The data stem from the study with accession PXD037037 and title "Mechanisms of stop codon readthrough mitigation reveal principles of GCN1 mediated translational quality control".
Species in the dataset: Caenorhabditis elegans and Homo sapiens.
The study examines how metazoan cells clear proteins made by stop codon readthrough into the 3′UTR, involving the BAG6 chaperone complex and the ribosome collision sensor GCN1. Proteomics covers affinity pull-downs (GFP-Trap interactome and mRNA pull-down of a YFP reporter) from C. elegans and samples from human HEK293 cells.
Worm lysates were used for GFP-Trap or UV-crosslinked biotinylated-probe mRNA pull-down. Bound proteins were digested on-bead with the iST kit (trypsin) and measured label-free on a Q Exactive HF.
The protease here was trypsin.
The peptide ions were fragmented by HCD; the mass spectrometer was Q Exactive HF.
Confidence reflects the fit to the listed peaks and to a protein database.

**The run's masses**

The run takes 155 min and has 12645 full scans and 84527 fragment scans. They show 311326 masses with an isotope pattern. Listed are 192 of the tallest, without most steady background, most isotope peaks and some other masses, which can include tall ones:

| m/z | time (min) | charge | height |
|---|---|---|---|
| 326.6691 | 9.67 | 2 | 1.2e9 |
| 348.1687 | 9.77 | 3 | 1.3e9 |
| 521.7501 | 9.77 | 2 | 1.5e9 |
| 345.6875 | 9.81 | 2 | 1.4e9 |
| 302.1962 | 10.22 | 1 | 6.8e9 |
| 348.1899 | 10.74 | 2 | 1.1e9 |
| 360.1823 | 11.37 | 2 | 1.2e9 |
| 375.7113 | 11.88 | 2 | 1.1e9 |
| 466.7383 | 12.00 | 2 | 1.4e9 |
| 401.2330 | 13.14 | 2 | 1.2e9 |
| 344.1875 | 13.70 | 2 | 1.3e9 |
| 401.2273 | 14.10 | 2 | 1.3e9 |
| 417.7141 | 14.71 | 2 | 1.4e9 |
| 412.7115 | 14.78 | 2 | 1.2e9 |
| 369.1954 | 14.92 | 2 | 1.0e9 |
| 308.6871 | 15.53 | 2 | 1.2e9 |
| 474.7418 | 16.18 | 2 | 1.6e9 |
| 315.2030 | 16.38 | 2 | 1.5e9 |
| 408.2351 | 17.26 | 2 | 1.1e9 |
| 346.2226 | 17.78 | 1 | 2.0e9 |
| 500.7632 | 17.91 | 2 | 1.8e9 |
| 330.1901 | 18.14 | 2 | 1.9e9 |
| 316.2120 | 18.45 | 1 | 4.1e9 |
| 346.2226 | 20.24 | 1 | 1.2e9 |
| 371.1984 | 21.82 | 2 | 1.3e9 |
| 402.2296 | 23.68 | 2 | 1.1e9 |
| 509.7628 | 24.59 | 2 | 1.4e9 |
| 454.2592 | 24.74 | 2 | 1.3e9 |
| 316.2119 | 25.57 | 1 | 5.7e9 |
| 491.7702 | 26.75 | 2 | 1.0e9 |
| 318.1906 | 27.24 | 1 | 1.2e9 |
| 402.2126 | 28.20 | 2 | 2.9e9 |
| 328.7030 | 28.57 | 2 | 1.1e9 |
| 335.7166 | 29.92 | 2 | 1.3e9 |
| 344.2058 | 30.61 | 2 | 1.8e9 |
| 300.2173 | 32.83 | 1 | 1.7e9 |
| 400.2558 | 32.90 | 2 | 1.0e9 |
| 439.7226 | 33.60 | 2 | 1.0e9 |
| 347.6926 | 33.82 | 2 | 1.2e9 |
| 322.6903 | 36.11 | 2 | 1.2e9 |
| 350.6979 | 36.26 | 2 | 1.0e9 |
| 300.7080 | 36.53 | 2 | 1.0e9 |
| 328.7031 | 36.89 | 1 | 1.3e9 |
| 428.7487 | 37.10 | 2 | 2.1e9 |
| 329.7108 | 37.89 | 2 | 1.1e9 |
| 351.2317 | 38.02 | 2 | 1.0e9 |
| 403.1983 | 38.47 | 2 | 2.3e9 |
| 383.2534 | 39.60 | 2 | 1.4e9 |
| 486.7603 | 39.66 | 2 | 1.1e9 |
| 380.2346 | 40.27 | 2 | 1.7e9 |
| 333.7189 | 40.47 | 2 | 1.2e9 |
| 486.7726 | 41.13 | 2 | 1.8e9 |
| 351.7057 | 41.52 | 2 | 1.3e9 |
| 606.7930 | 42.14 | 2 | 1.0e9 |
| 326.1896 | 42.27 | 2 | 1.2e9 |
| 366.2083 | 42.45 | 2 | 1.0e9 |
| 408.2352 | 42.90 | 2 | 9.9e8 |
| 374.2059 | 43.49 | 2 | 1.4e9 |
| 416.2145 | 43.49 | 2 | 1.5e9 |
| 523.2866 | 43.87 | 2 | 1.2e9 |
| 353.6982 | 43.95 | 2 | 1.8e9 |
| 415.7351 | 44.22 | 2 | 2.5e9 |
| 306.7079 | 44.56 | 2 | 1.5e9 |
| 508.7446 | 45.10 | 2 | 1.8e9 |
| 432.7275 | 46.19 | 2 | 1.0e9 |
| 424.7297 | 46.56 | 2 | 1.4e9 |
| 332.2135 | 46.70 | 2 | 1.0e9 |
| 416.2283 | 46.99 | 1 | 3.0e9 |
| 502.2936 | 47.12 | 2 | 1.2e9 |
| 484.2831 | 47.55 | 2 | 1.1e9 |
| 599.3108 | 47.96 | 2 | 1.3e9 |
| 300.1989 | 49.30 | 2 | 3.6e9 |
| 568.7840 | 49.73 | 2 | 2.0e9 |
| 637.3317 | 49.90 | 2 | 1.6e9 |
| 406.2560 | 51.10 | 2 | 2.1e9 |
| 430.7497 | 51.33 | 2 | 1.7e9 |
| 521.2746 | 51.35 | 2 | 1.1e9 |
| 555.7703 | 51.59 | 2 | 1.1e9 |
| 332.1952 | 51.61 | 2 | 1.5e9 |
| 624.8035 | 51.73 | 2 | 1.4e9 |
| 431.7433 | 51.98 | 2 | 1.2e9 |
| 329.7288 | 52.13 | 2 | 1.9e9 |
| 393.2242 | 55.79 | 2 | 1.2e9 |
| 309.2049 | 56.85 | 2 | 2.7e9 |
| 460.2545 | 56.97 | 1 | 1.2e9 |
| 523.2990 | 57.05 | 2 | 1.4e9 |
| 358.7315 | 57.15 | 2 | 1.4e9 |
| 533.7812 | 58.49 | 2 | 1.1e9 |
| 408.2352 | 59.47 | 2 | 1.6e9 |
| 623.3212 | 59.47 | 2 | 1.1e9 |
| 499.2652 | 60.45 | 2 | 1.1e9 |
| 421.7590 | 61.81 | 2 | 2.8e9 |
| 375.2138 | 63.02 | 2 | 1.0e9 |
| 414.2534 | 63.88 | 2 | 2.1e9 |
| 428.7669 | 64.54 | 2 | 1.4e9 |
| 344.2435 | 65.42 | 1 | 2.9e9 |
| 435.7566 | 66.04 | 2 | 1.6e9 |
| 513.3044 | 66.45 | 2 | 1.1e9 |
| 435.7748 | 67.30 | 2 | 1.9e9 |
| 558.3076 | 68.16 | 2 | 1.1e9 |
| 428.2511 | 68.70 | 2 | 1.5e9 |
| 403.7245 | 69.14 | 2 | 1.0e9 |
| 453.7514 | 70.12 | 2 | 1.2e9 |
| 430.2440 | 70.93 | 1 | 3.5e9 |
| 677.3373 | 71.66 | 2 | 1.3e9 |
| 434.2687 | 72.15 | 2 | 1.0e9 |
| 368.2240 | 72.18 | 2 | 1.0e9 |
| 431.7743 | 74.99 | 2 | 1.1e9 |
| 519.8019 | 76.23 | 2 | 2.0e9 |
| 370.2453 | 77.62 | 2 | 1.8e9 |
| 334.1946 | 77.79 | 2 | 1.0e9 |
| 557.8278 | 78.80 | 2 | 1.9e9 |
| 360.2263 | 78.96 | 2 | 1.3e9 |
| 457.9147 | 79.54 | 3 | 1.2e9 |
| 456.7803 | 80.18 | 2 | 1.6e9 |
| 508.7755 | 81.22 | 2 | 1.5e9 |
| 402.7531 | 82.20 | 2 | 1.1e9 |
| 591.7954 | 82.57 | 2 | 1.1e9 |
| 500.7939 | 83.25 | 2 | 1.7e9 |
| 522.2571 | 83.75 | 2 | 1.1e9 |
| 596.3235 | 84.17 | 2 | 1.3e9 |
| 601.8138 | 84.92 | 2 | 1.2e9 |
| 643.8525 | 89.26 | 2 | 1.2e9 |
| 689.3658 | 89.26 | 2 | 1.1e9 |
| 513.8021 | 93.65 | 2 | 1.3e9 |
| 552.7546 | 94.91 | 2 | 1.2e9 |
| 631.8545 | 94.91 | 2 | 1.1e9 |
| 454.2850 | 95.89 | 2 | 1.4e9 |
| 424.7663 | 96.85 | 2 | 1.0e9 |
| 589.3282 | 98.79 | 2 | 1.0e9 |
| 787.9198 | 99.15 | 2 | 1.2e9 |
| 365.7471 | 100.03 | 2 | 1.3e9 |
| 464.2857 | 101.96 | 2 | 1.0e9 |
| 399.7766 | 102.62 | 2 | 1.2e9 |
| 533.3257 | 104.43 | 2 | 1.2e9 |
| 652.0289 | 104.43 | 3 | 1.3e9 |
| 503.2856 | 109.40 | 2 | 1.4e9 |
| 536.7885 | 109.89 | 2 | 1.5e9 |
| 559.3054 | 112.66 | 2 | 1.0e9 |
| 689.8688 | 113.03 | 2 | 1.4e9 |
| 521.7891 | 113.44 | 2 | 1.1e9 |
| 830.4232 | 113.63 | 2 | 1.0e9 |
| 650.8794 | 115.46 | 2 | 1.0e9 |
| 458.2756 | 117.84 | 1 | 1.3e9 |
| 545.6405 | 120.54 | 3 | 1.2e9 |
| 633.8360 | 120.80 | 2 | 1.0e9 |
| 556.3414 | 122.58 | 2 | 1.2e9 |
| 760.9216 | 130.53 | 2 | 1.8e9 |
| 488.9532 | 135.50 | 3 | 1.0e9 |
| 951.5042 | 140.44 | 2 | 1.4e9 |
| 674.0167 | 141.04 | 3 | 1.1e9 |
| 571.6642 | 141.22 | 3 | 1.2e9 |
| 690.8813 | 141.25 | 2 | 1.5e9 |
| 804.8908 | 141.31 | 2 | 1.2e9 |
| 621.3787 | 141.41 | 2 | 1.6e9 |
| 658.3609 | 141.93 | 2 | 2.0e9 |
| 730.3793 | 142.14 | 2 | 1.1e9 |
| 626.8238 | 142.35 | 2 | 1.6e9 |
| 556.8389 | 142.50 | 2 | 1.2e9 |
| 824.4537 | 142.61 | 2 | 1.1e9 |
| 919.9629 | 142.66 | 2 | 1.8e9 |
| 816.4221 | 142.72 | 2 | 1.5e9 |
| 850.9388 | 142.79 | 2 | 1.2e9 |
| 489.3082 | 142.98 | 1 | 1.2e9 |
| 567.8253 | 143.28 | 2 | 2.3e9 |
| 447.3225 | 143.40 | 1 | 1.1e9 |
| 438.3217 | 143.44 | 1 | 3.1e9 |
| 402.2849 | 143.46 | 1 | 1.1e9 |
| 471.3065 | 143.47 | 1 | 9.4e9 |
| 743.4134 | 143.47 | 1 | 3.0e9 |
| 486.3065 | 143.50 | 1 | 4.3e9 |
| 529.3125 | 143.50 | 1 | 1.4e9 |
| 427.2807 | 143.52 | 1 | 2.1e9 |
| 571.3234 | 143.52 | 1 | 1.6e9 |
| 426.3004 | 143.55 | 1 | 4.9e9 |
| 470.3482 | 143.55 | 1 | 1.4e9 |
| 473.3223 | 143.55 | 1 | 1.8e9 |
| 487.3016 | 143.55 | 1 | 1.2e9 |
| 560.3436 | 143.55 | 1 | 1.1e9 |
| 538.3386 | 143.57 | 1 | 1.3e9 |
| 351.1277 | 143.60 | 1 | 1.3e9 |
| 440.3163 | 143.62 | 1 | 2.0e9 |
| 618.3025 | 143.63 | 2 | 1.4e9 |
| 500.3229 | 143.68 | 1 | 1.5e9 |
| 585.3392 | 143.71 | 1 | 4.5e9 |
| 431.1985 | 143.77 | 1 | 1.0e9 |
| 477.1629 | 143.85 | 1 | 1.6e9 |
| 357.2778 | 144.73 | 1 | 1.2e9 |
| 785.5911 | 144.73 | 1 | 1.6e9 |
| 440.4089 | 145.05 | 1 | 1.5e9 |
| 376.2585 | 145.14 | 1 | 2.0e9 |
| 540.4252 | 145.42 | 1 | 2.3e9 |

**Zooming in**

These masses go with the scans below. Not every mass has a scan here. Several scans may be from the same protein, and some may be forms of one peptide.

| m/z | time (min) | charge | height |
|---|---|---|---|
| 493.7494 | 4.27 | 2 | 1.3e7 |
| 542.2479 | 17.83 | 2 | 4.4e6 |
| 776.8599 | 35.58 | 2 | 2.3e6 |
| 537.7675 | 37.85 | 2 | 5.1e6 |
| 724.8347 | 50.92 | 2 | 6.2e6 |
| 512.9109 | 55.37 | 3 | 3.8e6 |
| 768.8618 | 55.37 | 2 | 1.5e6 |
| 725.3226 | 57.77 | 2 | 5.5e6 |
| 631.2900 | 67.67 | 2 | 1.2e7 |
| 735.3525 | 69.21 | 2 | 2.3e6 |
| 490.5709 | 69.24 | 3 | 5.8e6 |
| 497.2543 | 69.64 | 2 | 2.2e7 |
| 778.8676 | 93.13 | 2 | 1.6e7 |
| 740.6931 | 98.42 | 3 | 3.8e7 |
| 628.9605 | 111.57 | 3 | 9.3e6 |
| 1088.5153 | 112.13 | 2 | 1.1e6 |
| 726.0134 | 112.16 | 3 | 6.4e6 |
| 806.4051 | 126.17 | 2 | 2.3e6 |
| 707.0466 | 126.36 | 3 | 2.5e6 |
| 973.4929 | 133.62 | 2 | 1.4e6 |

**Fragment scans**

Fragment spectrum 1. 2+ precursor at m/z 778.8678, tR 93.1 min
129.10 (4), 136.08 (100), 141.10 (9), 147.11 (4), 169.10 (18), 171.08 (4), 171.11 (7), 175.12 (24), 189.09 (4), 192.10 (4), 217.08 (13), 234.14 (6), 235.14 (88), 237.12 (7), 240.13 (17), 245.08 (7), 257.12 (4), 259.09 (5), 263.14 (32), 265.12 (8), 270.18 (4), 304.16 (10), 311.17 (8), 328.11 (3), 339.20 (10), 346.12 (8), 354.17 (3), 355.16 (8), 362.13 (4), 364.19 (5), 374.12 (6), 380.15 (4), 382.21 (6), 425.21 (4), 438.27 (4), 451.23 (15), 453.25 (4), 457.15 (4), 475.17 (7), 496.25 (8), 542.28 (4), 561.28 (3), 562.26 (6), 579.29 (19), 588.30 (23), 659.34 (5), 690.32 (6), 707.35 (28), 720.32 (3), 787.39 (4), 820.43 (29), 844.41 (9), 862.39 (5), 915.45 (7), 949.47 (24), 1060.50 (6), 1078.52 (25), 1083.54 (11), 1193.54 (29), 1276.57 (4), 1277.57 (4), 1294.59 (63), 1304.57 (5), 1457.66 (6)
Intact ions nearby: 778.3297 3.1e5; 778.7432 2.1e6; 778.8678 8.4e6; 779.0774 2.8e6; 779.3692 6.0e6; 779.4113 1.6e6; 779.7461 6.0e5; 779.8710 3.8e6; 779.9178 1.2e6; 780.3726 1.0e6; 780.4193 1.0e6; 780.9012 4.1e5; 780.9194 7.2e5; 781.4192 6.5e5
Putative IDs: {"VYTDEELQQFER": 0.99}
Fragment ions:
Y immonium: 136.08
y1: 175.12
internal-TD-CO: 189.09
internal-TD: 217.08
a2: 235.14
internal-YT-CO: 237.12
internal-DE: 245.08
internal-QQ: 257.12
internal-EE: 259.09
b2: 263.14
internal-YT: 265.12
y2: 304.16
internal-TDE-H2O: 328.11
internal-TDE: 346.12
internal-YTD-H2O: 362.13
b3: 364.19
internal-DEE: 374.12
internal-YTD: 380.15
y3: 451.23
internal-TDEE: 475.17
y4-H2O: 561.28
y4-NH3: 562.26
y4: 579.29
y5-NH3: 690.32
y5: 707.35
y11-H2O++: 720.32
y6: 820.43
y7: 949.47
y8-H2O: 1060.50
y8: 1078.52
y9: 1193.54
y10-H2O: 1276.57
y10-NH3: 1277.57
y10: 1294.59
y11: 1457.66

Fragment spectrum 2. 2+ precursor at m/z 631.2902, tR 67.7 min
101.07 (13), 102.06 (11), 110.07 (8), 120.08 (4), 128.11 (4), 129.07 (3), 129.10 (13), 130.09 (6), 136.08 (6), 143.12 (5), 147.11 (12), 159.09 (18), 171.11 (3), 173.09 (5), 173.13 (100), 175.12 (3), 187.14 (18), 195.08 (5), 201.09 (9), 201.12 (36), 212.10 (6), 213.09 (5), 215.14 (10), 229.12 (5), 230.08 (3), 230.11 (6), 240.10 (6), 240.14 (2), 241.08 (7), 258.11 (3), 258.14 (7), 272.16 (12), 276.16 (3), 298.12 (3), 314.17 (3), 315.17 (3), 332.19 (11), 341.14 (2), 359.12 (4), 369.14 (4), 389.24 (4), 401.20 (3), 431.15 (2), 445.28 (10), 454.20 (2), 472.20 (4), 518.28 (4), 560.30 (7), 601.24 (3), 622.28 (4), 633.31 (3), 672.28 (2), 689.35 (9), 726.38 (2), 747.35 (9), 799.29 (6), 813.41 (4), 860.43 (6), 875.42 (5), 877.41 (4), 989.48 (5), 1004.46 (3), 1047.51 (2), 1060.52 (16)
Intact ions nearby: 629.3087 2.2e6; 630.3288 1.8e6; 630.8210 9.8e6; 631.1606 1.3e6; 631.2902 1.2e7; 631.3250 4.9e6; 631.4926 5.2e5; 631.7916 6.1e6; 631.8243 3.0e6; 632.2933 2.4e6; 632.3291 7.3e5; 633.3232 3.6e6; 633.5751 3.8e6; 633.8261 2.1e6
Putative IDs: {"QEEWEDLGQK": 0.99}
Fragment ions:
a1: 101.07
E immonium: 102.06
y1-H2O: 129.10
y1-NH3: 130.09
y1: 147.11
W immonium: 159.09
a2: 230.11
b2-H2O: 240.10
b2-NH3: 241.08
b2: 258.11
y2-NH3: 258.14
y3-NH3: 315.17
y3: 332.19
b3-H2O: 369.14
y4: 445.28
y5: 560.30
p-H2O++: 622.28
y6: 689.35
b6-H2O: 799.29
y7: 875.42
y8: 1004.46

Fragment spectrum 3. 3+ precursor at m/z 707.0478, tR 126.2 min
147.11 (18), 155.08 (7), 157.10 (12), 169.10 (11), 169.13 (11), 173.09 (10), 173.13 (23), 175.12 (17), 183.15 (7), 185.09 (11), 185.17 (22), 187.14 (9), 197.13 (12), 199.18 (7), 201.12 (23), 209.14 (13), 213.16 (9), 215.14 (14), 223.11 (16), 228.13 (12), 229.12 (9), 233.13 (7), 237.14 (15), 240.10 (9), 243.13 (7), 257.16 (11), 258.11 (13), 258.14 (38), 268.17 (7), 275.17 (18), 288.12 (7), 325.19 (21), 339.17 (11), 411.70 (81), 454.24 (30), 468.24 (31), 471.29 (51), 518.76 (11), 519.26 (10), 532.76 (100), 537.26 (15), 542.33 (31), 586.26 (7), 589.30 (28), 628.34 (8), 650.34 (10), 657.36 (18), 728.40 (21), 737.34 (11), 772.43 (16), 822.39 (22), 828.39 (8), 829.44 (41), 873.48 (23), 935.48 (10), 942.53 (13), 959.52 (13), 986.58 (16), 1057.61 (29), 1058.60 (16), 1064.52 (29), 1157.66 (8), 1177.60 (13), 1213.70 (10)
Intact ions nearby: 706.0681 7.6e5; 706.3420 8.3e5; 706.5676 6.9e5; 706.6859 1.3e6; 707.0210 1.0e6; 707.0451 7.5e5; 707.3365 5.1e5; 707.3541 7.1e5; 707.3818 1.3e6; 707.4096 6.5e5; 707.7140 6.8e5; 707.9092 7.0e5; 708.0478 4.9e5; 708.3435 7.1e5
Putative IDs: {"HVYHLGDIELLTADAPVQK": 0.99}
Fragment ions:
y1: 147.11
internal-TA-H2O: 155.08
internal-AP: 169.10
internal-PV-CO: 169.13
internal-TA: 173.09
internal-LT-CO: 187.14
internal-PV: 197.13
internal-DI-CO: 201.12
a2: 209.14
internal-LT: 215.14
internal-VQ: 228.13
internal-DI: 229.12
b2: 237.14
y2-H2O: 257.16
internal-ADA: 258.11
y2-NH3: 258.14
internal-APV: 268.17
y2: 275.17
internal-TAD: 288.12
internal-PVQ: 325.19
b7++: 411.70
b8++: 468.24
y4: 471.29
b9++: 532.76
b4: 537.26
y5: 542.33
b10++: 589.30
b5: 650.34
y6: 657.36
y7: 728.40
b7: 822.39
y8: 829.44
b8: 935.48
y9: 942.53
b9: 1064.52
b10: 1177.60

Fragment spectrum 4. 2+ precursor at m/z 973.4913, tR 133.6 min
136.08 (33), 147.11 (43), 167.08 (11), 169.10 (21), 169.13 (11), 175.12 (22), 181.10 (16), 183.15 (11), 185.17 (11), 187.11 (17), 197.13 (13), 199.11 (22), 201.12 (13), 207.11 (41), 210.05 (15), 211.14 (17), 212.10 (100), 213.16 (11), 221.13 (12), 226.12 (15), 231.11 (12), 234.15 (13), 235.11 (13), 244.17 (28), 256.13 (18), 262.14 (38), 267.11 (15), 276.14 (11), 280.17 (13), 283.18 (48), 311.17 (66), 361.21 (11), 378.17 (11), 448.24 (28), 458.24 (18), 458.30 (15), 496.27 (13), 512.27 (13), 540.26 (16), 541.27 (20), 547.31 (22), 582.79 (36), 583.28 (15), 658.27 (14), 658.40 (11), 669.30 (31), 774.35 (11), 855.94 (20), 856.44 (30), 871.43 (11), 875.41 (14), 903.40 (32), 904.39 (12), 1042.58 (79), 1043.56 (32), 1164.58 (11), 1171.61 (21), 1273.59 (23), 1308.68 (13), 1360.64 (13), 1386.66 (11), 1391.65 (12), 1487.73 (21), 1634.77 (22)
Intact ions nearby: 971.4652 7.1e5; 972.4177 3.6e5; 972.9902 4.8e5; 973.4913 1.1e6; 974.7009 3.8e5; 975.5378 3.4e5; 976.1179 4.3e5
Putative IDs: {"SFPASFHEPGLLDVSVDK via the M+1 peak": 0.99}
Fragment ions:
y1: 147.11
a2: 207.11
b2: 235.11
internal-PAS: 256.13
y2: 262.14
y3: 361.21
y4: 448.24
internal-PGLLD: 496.27
internal-PASFH: 540.26
y5: 547.31
internal-PASFHE: 669.30
b7: 774.35
y16++: 855.94
y16++ iso1: 856.44
b8: 903.40
y10: 1042.58
y11: 1171.61
y12: 1308.68

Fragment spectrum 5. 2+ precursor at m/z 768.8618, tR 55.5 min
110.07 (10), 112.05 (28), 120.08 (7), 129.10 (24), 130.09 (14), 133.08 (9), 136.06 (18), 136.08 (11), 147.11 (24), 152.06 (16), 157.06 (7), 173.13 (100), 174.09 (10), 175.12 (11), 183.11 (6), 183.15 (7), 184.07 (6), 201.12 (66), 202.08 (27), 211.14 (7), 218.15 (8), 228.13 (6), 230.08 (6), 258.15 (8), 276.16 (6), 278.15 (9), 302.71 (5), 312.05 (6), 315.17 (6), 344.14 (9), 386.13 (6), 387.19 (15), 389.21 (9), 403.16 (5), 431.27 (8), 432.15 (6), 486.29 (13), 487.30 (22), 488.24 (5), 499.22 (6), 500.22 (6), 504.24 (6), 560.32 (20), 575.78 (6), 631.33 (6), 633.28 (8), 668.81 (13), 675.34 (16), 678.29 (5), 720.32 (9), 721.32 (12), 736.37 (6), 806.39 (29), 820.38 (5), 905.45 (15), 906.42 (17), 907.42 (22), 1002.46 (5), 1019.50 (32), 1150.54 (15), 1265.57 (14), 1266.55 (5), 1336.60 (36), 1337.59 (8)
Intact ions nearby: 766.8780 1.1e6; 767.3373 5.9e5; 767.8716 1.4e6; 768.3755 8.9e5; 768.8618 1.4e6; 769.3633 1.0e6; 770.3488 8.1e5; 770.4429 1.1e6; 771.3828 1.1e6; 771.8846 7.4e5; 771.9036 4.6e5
Putative IDs: {"TVADMNVMDEQRK": 0.99}
Fragment ions:
y1-H2O: 129.10
y1-NH3: 130.09
y1: 147.11
a2: 173.13
b2-H2O: 183.11
b2: 201.12
b4: 387.19
y3: 431.27
internal-ADMN: 432.15
b5-H2O: 500.22
y4: 560.32
y9++: 575.78
y10++: 633.28
y11++: 668.81
y5: 675.34
y6: 806.39
y7: 905.45
y8-NH3: 1002.46
y8: 1019.50
y9: 1150.54
y10: 1265.57
y11: 1336.60
Probably co-isolated: NSGSGIISVSEDNQK [z=2] - b2 202.08, y3 389.21, b5 403.16, y4 504.24, y6 720.32, y8 906.42

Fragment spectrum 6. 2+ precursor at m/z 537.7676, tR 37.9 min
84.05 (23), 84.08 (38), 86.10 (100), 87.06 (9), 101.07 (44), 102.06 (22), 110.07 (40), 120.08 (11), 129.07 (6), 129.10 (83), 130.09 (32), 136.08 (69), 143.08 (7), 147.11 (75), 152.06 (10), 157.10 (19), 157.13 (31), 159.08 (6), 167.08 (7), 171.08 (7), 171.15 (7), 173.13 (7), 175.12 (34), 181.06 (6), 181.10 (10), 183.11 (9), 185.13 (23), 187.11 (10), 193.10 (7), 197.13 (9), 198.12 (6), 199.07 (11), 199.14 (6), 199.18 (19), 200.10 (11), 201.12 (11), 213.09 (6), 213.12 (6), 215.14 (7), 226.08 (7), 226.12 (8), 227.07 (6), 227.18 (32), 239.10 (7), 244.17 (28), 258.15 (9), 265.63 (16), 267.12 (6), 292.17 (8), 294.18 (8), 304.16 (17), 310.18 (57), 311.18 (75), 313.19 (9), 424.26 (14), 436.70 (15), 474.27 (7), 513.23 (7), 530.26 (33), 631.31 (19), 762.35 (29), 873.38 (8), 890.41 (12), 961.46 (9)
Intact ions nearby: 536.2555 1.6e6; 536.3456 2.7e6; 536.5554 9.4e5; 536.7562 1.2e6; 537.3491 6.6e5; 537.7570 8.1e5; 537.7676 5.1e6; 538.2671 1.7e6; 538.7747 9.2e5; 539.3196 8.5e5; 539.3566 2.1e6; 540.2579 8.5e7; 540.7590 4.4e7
Putative IDs: {"LAQMTPEER": 0.99}
Fragment ions:
E-H2O immonium: 84.05
L/I immonium: 86.10
Q immonium: 101.07
E immonium: 102.06
a2: 157.13
y1: 175.12
b2: 185.13
y4++: 265.63
y2: 304.16
b3: 313.19
y7-H2O++: 436.70
y4-NH3: 513.23
y4: 530.26
y5: 631.31
y6: 762.35
y7-NH3: 873.38
y7: 890.41

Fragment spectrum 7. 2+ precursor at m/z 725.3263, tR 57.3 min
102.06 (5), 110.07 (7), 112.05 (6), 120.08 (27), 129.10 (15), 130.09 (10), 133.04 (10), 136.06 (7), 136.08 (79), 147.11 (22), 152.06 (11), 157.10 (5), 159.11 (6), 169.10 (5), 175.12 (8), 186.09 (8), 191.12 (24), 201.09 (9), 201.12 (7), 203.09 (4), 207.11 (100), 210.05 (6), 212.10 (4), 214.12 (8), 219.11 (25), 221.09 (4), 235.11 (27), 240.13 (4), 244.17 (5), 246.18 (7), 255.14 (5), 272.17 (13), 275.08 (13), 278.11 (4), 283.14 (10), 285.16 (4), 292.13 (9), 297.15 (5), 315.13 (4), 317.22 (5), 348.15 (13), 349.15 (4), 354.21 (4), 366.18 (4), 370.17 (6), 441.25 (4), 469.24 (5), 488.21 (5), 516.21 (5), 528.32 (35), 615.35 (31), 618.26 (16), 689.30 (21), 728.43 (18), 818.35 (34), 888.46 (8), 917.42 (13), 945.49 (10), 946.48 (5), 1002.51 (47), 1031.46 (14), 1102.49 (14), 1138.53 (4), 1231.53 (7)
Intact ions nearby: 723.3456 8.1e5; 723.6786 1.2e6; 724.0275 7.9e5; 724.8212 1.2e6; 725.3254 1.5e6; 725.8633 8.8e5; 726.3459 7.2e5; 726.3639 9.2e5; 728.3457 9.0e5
Putative IDs: {"FAEANVEAGQ(deam)C(cam)PR": 0.95}
Fragment ions:
E immonium: 102.06
F immonium: 120.08
C(cam) immonium: 133.04
y1: 175.12
a2: 191.12
b2: 219.11
y2-NH3: 255.14
y2: 272.17
internal-ANV: 285.16
internal-EAN: 315.13
b3: 348.15
b5-NH3: 516.21
y5: 618.26
y6: 689.30
y7: 818.35
y8: 917.42
y9: 1031.46
y10: 1102.49
y11: 1231.53

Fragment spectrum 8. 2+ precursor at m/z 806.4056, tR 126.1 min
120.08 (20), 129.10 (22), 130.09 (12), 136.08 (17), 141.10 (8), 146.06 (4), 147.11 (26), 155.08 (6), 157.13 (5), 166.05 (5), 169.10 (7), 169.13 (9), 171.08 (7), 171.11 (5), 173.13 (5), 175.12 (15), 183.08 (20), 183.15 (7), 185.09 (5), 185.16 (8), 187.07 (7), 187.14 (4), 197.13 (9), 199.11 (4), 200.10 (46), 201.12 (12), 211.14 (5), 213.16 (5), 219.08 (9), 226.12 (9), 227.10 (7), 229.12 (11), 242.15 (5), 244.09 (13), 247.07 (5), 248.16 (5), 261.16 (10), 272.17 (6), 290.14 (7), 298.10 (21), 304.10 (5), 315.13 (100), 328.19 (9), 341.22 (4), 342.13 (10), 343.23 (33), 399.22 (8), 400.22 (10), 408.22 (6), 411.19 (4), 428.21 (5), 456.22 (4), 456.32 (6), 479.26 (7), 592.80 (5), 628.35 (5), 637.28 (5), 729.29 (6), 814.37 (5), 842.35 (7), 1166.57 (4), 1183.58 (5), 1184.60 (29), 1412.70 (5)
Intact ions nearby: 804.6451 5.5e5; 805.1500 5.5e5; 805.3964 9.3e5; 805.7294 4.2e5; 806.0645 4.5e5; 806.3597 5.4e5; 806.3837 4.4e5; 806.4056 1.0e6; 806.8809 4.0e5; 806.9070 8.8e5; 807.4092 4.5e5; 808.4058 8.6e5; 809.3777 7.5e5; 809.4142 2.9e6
Putative IDs: {"AQDLPEDW(ox)NALPVK": 0.30, "AQDLP(ox)EDWNALPVK": 0.10}
These differ only in where the modification sits.
Fragment ions, assuming the first:
y1-H2O: 129.10
y1-NH3: 130.09
y1: 147.11
internal-PV-CO: 169.13
b2-NH3: 183.08
internal-LP-CO: 183.15
internal-PV: 197.13
internal-PE-CO: 199.11
b2: 200.10
internal-DL-CO: 201.12
internal-LP: 211.14
internal-PE: 227.10
internal-DL: 229.12
internal-QD: 244.09
b3-NH3: 298.10
b3: 315.13
internal-PED: 342.13
y3: 343.23
a4: 400.22
b4-NH3: 411.19
b4: 428.21
y4: 456.32
y10++: 592.80
b6-NH3: 637.28
y10: 1184.60
y12: 1412.70

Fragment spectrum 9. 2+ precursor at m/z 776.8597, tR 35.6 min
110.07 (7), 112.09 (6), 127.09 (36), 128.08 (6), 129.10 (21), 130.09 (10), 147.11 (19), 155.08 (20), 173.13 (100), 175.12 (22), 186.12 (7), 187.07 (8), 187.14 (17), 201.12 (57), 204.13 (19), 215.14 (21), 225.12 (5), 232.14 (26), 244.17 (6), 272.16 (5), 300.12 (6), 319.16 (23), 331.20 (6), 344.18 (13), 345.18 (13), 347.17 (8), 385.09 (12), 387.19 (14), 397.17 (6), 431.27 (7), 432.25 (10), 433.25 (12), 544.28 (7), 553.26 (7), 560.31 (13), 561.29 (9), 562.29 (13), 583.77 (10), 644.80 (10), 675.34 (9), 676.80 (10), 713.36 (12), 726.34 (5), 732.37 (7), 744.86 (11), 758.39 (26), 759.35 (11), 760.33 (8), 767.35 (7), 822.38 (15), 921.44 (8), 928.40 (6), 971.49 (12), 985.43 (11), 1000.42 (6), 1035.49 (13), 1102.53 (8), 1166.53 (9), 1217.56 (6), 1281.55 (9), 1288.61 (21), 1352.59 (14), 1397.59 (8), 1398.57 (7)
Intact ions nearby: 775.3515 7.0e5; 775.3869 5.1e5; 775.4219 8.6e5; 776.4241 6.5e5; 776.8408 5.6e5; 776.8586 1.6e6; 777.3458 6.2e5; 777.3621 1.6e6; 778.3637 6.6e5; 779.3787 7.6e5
Compared with scan 5, this peptide measures about 16.00 Da heavier. The peaks in common include that scan's b2, b4, y1, y3, y4 and y5. Moved by the same mass, divided by the ion's charge: scan 5's y6 to 822.38, y7 to 921.44, y8 to 1035.49, y9 to 1166.53, y9++ to 583.77.
Putative IDs: {"TVADMNVM(ox)DEQRK": 0.99}
Fragment ions:
R-NH3 immonium: 112.09
y1-H2O: 129.10
y1-NH3: 130.09
y1: 147.11
a2: 173.13
b2: 201.12
a3: 244.17
b3: 272.16
b4: 387.19
y3: 431.27
y4: 560.31
y9++: 583.77
y11-CH4SO++: 644.80
y5: 675.34
y11++: 676.80
y12++: 726.34
p-CH4SO++: 744.86
y6: 822.38
y7: 921.44
y8-CH4SO: 971.49
y8: 1035.49
y9-CH4SO: 1102.53
y9: 1166.53
y10-CH4SO: 1217.56
y10: 1281.55
y11: 1352.59

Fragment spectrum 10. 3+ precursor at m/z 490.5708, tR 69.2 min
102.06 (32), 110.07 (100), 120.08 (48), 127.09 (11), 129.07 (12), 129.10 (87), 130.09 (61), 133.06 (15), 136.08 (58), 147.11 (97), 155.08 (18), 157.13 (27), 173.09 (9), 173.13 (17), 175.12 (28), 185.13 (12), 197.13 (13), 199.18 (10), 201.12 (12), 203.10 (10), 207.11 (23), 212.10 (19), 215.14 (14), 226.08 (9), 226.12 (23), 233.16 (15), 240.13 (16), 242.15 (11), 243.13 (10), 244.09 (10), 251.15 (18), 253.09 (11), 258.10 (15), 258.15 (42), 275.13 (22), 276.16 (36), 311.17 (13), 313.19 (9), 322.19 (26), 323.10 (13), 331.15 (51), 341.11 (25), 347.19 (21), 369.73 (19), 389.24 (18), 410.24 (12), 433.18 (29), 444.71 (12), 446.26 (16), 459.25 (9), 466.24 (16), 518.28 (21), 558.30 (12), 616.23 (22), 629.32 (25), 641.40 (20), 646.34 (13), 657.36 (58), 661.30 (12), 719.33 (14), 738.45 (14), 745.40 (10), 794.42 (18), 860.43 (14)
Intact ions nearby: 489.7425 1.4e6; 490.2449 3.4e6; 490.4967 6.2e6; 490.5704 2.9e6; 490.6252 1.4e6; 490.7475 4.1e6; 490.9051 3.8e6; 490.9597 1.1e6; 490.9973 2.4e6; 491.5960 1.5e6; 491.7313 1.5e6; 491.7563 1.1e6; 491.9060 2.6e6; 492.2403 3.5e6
Putative IDs: {"M(ox)PDHLDVQELEK": 0.99}
Fragment ions:
E immonium: 102.06
H immonium: 110.07
y1-H2O: 129.10
y1-NH3: 130.09
y1: 147.11
y2-H2O: 258.15
y2: 276.16
y3: 389.24
b4-CH4SO: 433.18
y4: 518.28
y5-NH3: 629.32
y5: 646.34
b6-CH4SO: 661.30
y6: 745.40
y7: 860.43

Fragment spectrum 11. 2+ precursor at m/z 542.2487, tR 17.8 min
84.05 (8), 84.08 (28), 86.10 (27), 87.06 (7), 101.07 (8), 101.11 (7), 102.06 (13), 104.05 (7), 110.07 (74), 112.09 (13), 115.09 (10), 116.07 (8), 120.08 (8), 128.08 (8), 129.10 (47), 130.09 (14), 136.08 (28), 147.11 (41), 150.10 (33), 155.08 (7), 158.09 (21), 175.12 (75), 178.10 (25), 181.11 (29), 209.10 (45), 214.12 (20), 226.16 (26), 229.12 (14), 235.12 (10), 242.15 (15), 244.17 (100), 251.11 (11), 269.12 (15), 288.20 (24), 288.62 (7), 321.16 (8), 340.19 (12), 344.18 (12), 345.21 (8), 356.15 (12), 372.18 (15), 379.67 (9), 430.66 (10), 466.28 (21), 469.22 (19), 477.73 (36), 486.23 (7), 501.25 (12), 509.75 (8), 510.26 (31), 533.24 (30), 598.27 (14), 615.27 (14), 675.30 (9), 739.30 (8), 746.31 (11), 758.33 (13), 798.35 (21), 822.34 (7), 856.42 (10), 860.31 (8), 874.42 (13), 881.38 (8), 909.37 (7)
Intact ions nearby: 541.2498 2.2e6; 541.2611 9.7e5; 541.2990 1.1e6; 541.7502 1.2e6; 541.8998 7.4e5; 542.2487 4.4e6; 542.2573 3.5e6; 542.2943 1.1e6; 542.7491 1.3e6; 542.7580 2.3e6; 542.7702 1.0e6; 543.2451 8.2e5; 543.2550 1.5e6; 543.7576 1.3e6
Putative IDs: {"ERAEEMYR": 0.99}
Fragment ions:
E-H2O immonium: 84.05
a1: 102.06
M immonium: 104.05
R-NH3 immonium: 112.09
Y immonium: 136.08
y1-NH3: 158.09
y1: 175.12
b2-NH3: 269.12
y2-NH3: 321.16
y3: 469.22
y7++: 477.73
b4: 486.23
p-H2O++: 533.24
y4: 598.27
b5: 615.27
b6: 746.31
y6: 798.35
a7: 881.38
b7: 909.37

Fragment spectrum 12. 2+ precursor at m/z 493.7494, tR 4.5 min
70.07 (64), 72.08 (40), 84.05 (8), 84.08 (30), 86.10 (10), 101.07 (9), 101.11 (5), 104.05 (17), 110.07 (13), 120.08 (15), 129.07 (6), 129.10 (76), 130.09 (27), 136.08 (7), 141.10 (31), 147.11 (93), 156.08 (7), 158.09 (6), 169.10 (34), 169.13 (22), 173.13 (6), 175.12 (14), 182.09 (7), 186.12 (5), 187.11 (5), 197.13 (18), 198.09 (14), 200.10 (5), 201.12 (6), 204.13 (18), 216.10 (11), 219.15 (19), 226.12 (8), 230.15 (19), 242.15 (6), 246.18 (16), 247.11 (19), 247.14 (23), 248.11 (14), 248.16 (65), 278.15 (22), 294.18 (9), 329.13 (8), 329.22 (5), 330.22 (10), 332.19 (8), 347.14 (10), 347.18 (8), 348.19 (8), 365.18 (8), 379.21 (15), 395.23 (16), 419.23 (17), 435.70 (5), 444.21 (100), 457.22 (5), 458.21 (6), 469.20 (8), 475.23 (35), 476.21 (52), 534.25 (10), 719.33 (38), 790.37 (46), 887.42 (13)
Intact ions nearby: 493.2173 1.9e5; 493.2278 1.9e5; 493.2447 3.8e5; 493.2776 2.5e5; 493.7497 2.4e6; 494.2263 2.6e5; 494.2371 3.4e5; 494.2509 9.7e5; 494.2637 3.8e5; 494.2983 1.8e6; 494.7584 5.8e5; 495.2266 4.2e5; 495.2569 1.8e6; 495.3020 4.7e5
Putative IDs: not identified

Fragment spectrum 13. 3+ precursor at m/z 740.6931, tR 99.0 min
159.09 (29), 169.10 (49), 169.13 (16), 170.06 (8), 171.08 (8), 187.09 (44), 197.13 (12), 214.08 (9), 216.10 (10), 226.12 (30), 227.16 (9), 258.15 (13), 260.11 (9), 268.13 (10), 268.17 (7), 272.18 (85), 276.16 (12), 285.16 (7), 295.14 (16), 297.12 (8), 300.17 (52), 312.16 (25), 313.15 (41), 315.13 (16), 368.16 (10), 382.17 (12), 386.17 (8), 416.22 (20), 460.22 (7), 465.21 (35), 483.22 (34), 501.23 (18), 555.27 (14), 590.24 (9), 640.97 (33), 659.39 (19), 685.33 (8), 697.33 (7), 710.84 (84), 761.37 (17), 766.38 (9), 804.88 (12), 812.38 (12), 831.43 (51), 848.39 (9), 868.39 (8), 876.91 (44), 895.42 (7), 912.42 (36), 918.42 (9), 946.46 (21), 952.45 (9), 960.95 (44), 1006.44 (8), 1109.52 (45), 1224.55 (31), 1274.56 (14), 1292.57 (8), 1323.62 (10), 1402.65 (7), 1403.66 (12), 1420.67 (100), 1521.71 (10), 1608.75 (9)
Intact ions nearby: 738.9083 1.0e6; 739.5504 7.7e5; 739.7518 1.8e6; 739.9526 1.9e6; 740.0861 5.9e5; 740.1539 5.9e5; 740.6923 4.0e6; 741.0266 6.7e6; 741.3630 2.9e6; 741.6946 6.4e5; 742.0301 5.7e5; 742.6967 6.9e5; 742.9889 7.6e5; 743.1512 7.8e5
Putative IDs: {"LWPAGSSTPVDYDGDRNLEK": 0.99}
Fragment ions:
W immonium: 159.09
internal-PA: 169.10
internal-PV-CO: 169.13
internal-PV: 197.13
internal-AGS: 216.10
internal-PAG: 226.12
y2-H2O: 258.15
a2: 272.18
y2: 276.16
b2: 300.17
internal-PVD: 312.16
internal-PAGS: 313.15
y7++: 416.22
internal-PAGSST: 501.23
y9++: 555.27
y18+++: 640.97
y5: 659.39
y12++: 710.84
y13++: 761.37
y14++: 804.88
y7: 831.43
y15++: 848.39
y16-NH3++: 868.39
y16++: 876.91
y17++: 912.42
y8: 946.46
y18-NH3++: 952.45
y18++: 960.95
y9: 1109.52
y10: 1224.55
y11: 1323.62
y12-H2O: 1402.65
y12-H2O iso1: 1403.66
y12: 1420.67
y13: 1521.71
y14: 1608.75

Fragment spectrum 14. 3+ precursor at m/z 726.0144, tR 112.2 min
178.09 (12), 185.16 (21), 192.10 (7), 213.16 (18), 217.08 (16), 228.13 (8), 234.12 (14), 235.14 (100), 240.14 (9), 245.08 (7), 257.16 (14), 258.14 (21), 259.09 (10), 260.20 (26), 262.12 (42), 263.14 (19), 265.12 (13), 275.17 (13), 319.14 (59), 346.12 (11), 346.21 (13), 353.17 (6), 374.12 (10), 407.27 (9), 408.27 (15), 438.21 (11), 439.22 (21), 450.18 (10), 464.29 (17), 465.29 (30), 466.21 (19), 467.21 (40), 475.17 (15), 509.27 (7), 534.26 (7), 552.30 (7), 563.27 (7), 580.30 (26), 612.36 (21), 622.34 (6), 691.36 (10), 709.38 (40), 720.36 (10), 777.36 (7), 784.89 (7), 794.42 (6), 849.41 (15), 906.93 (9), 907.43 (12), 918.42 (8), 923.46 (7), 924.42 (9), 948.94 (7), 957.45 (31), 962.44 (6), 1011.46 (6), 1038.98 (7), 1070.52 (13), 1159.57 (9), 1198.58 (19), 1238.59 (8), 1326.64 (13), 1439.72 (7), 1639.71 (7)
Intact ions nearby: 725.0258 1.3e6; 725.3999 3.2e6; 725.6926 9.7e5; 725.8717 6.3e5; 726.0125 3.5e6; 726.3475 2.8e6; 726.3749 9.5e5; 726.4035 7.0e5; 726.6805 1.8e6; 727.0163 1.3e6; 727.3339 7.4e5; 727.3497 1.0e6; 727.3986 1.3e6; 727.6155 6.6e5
Relative to scan 1, this peptide measures about 619.30 Da heavier. The peaks in common include scan 1's b2. Moved by the same mass: that scan's y1 to 794.42 (y6 here), y2 to 923.46 (y7 here), y3 to 1070.52 (y8 here), y4 to 1198.58 (y9 here), y5 to 1326.64 (y10 here).
Putative IDs: {"VYTDEELQQFEREYAQK": 0.99}
Fragment ions:
a2: 235.14
y2-H2O: 257.16
y2-NH3: 258.14
b2: 263.14
y2: 275.17
internal-TDE: 346.12
y3: 346.21
internal-DEE: 374.12
internal-TDEE: 475.17
y4: 509.27
y11++: 720.36
y12++: 784.89
y6: 794.42
y13++: 849.41
y14++: 906.93
y14++ iso1: 907.43
y7: 923.46
y15-NH3++: 948.94
y15++: 957.45
y16++: 1038.98
y8: 1070.52
y9: 1198.58
y10: 1326.64
y11: 1439.72

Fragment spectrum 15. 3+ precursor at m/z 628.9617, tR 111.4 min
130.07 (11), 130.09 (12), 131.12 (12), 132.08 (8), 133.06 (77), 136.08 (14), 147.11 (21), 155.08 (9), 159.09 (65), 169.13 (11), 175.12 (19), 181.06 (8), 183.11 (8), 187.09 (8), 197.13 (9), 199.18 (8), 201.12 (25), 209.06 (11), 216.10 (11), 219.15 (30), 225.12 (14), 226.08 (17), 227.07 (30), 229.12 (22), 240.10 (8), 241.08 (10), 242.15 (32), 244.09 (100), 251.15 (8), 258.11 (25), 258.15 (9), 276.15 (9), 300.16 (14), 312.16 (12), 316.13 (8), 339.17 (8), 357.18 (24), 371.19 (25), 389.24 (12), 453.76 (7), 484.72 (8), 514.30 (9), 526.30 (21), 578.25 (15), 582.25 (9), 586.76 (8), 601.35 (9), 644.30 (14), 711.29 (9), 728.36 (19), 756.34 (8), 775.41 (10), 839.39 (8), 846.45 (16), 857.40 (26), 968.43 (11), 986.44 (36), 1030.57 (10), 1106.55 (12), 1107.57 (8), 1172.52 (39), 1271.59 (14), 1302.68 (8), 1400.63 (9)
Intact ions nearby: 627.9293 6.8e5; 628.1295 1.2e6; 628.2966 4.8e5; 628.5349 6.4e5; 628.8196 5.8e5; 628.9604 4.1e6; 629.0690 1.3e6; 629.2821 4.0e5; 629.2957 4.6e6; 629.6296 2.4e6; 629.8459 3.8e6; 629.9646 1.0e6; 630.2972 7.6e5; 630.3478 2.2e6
Putative IDs: {"DQLQEVWEESDHLEK": 0.99}
Fragment ions:
y1-NH3: 130.09
y1: 147.11
W immonium: 159.09
internal-EV-CO: 201.12
a2: 216.10
b2-H2O: 226.08
b2-NH3: 227.07
internal-EV: 229.12
internal-QE-H2O: 240.10
internal-QL: 242.15
b2: 244.09
internal-HL: 251.15
internal-QE: 258.11
y2-H2O: 258.15
y2: 276.15
internal-WE: 316.13
b3-H2O: 339.17
b3: 357.18
internal-LQE: 371.19
y3: 389.24
y8-H2O++: 484.72
y4: 526.30
y9-NH3++: 578.25
y9++: 586.76
y6: 728.36
y12-NH3++: 756.34
y7-H2O: 839.39
y7: 857.40
y8-H2O: 968.43
y8: 986.44
y9: 1172.52
y10: 1271.59
y11: 1400.63

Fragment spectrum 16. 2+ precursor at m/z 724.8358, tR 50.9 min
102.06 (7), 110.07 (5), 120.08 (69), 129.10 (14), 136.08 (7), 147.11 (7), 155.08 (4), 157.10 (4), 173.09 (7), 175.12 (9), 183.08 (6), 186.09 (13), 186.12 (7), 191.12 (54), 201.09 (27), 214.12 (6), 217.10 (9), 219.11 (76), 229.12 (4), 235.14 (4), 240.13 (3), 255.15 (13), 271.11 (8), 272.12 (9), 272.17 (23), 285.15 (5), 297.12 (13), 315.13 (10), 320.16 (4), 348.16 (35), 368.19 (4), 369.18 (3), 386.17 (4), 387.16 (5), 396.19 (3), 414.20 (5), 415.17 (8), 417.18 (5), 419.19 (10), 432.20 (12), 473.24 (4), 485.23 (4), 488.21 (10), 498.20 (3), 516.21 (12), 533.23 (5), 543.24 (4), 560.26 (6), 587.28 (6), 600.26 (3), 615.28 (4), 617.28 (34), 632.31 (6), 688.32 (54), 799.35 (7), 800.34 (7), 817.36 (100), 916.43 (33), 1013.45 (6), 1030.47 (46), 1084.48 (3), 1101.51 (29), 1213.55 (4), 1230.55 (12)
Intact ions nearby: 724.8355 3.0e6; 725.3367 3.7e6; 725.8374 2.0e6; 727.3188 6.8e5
Relative to scan 7, this peptide measures about 0.98 Da lighter. The peaks in common include that scan's b2, b3, y1 and y2. Shifted by that mass: that scan's y5 to 617.28, y6 to 688.32, y7 to 817.36, y8 to 916.43, y9 to 1030.47.
Putative IDs: {"FAEANVEAGQC(cam)PR": 0.99}
Fragment ions:
E immonium: 102.06
F immonium: 120.08
internal-AE-CO: 173.09
y1: 175.12
internal-AE-H2O: 183.08
internal-AN: 186.09
internal-NV-CO: 186.12
a2: 191.12
internal-AE: 201.09
internal-NV: 214.12
b2: 219.11
internal-VE: 229.12
y2-NH3: 255.15
internal-AEA: 272.12
y2: 272.17
internal-ANV: 285.15
internal-EAN-H2O: 297.12
internal-EAN: 315.13
a3: 320.16
b3: 348.16
internal-AEAN: 386.17
internal-EANV: 414.20
y3-NH3: 415.17
b4: 419.19
y3: 432.20
b5-NH3: 516.21
b5: 533.23
y4-NH3: 543.24
y4: 560.26
y5-NH3: 600.26
b6-NH3: 615.28
y5: 617.28
b6: 632.31
y6: 688.32
y7-H2O: 799.35
y7-NH3: 800.34
y7: 817.36
y8: 916.43
y9-NH3: 1013.45
y9: 1030.47
y10-NH3: 1084.48
y10: 1101.51
y11: 1230.55

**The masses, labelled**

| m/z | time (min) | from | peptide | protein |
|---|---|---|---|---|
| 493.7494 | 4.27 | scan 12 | unknown | - |
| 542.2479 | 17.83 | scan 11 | ERAEEMYR | nucb-1 |
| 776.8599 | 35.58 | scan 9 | TVADMNVM(ox)DEQRK | nucb-1 |
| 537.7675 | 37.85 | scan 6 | LAQMTPEER | nucb-1 |
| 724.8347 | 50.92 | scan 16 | FAEANVEAGQC(cam)PR | Transmembrane protein (Q19393) |
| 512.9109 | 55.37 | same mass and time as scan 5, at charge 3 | TVADMNVMDEQRK | nucb-1 |
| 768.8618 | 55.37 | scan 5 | TVADMNVMDEQRK | nucb-1 |
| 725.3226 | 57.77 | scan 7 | FAEANVEAGQ(deam)C(cam)PR | Transmembrane protein (Q19393) |
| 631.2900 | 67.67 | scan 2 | QEEWEDLGQK | nucb-1 |
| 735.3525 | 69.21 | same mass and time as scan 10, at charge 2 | M(ox)PDHLDVQELEK | nucb-1 |
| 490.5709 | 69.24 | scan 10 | M(ox)PDHLDVQELEK | nucb-1 |
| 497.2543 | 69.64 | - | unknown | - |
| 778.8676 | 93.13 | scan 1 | VYTDEELQQFER | nucb-1 |
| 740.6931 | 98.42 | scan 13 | LWPAGSSTPVDYDGDRNLEK | pdi-1 |
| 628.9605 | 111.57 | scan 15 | DQLQEVWEESDHLEK | nucb-1 |
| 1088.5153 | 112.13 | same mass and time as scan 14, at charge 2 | VYTDEELQQFEREYAQK | nucb-1 |
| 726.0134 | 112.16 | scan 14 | VYTDEELQQFEREYAQK | nucb-1 |
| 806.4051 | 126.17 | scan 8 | AQDLPEDW(ox)NALPVK (only a guess) | pdi-1, if the peptide is right |
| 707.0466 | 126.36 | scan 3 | HVYHLGDIELLTADAPVQK | ttr-14 |
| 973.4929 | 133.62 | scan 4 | SFPASFHEPGLLDVSVDK via the M+1 peak | Transmembrane protein (Q19393) |

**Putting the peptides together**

- Scans 1, 2, 5, 6, 9, 10, 11, 14 and 15: 8 peptides of NUCleoBindin homolog (nucb-1, Q8MQ51). These scans cover residues 150-161, 174-186, 204-212, 239-253, 301-308, 344-353 and 355-371 of its 467 residues.
- Scans 4, 7 and 16: 2 peptides of Transmembrane protein (CELE_F13D12.5, Q19393). These scans cover residues 47-59 and 402-419 of its 421 residues.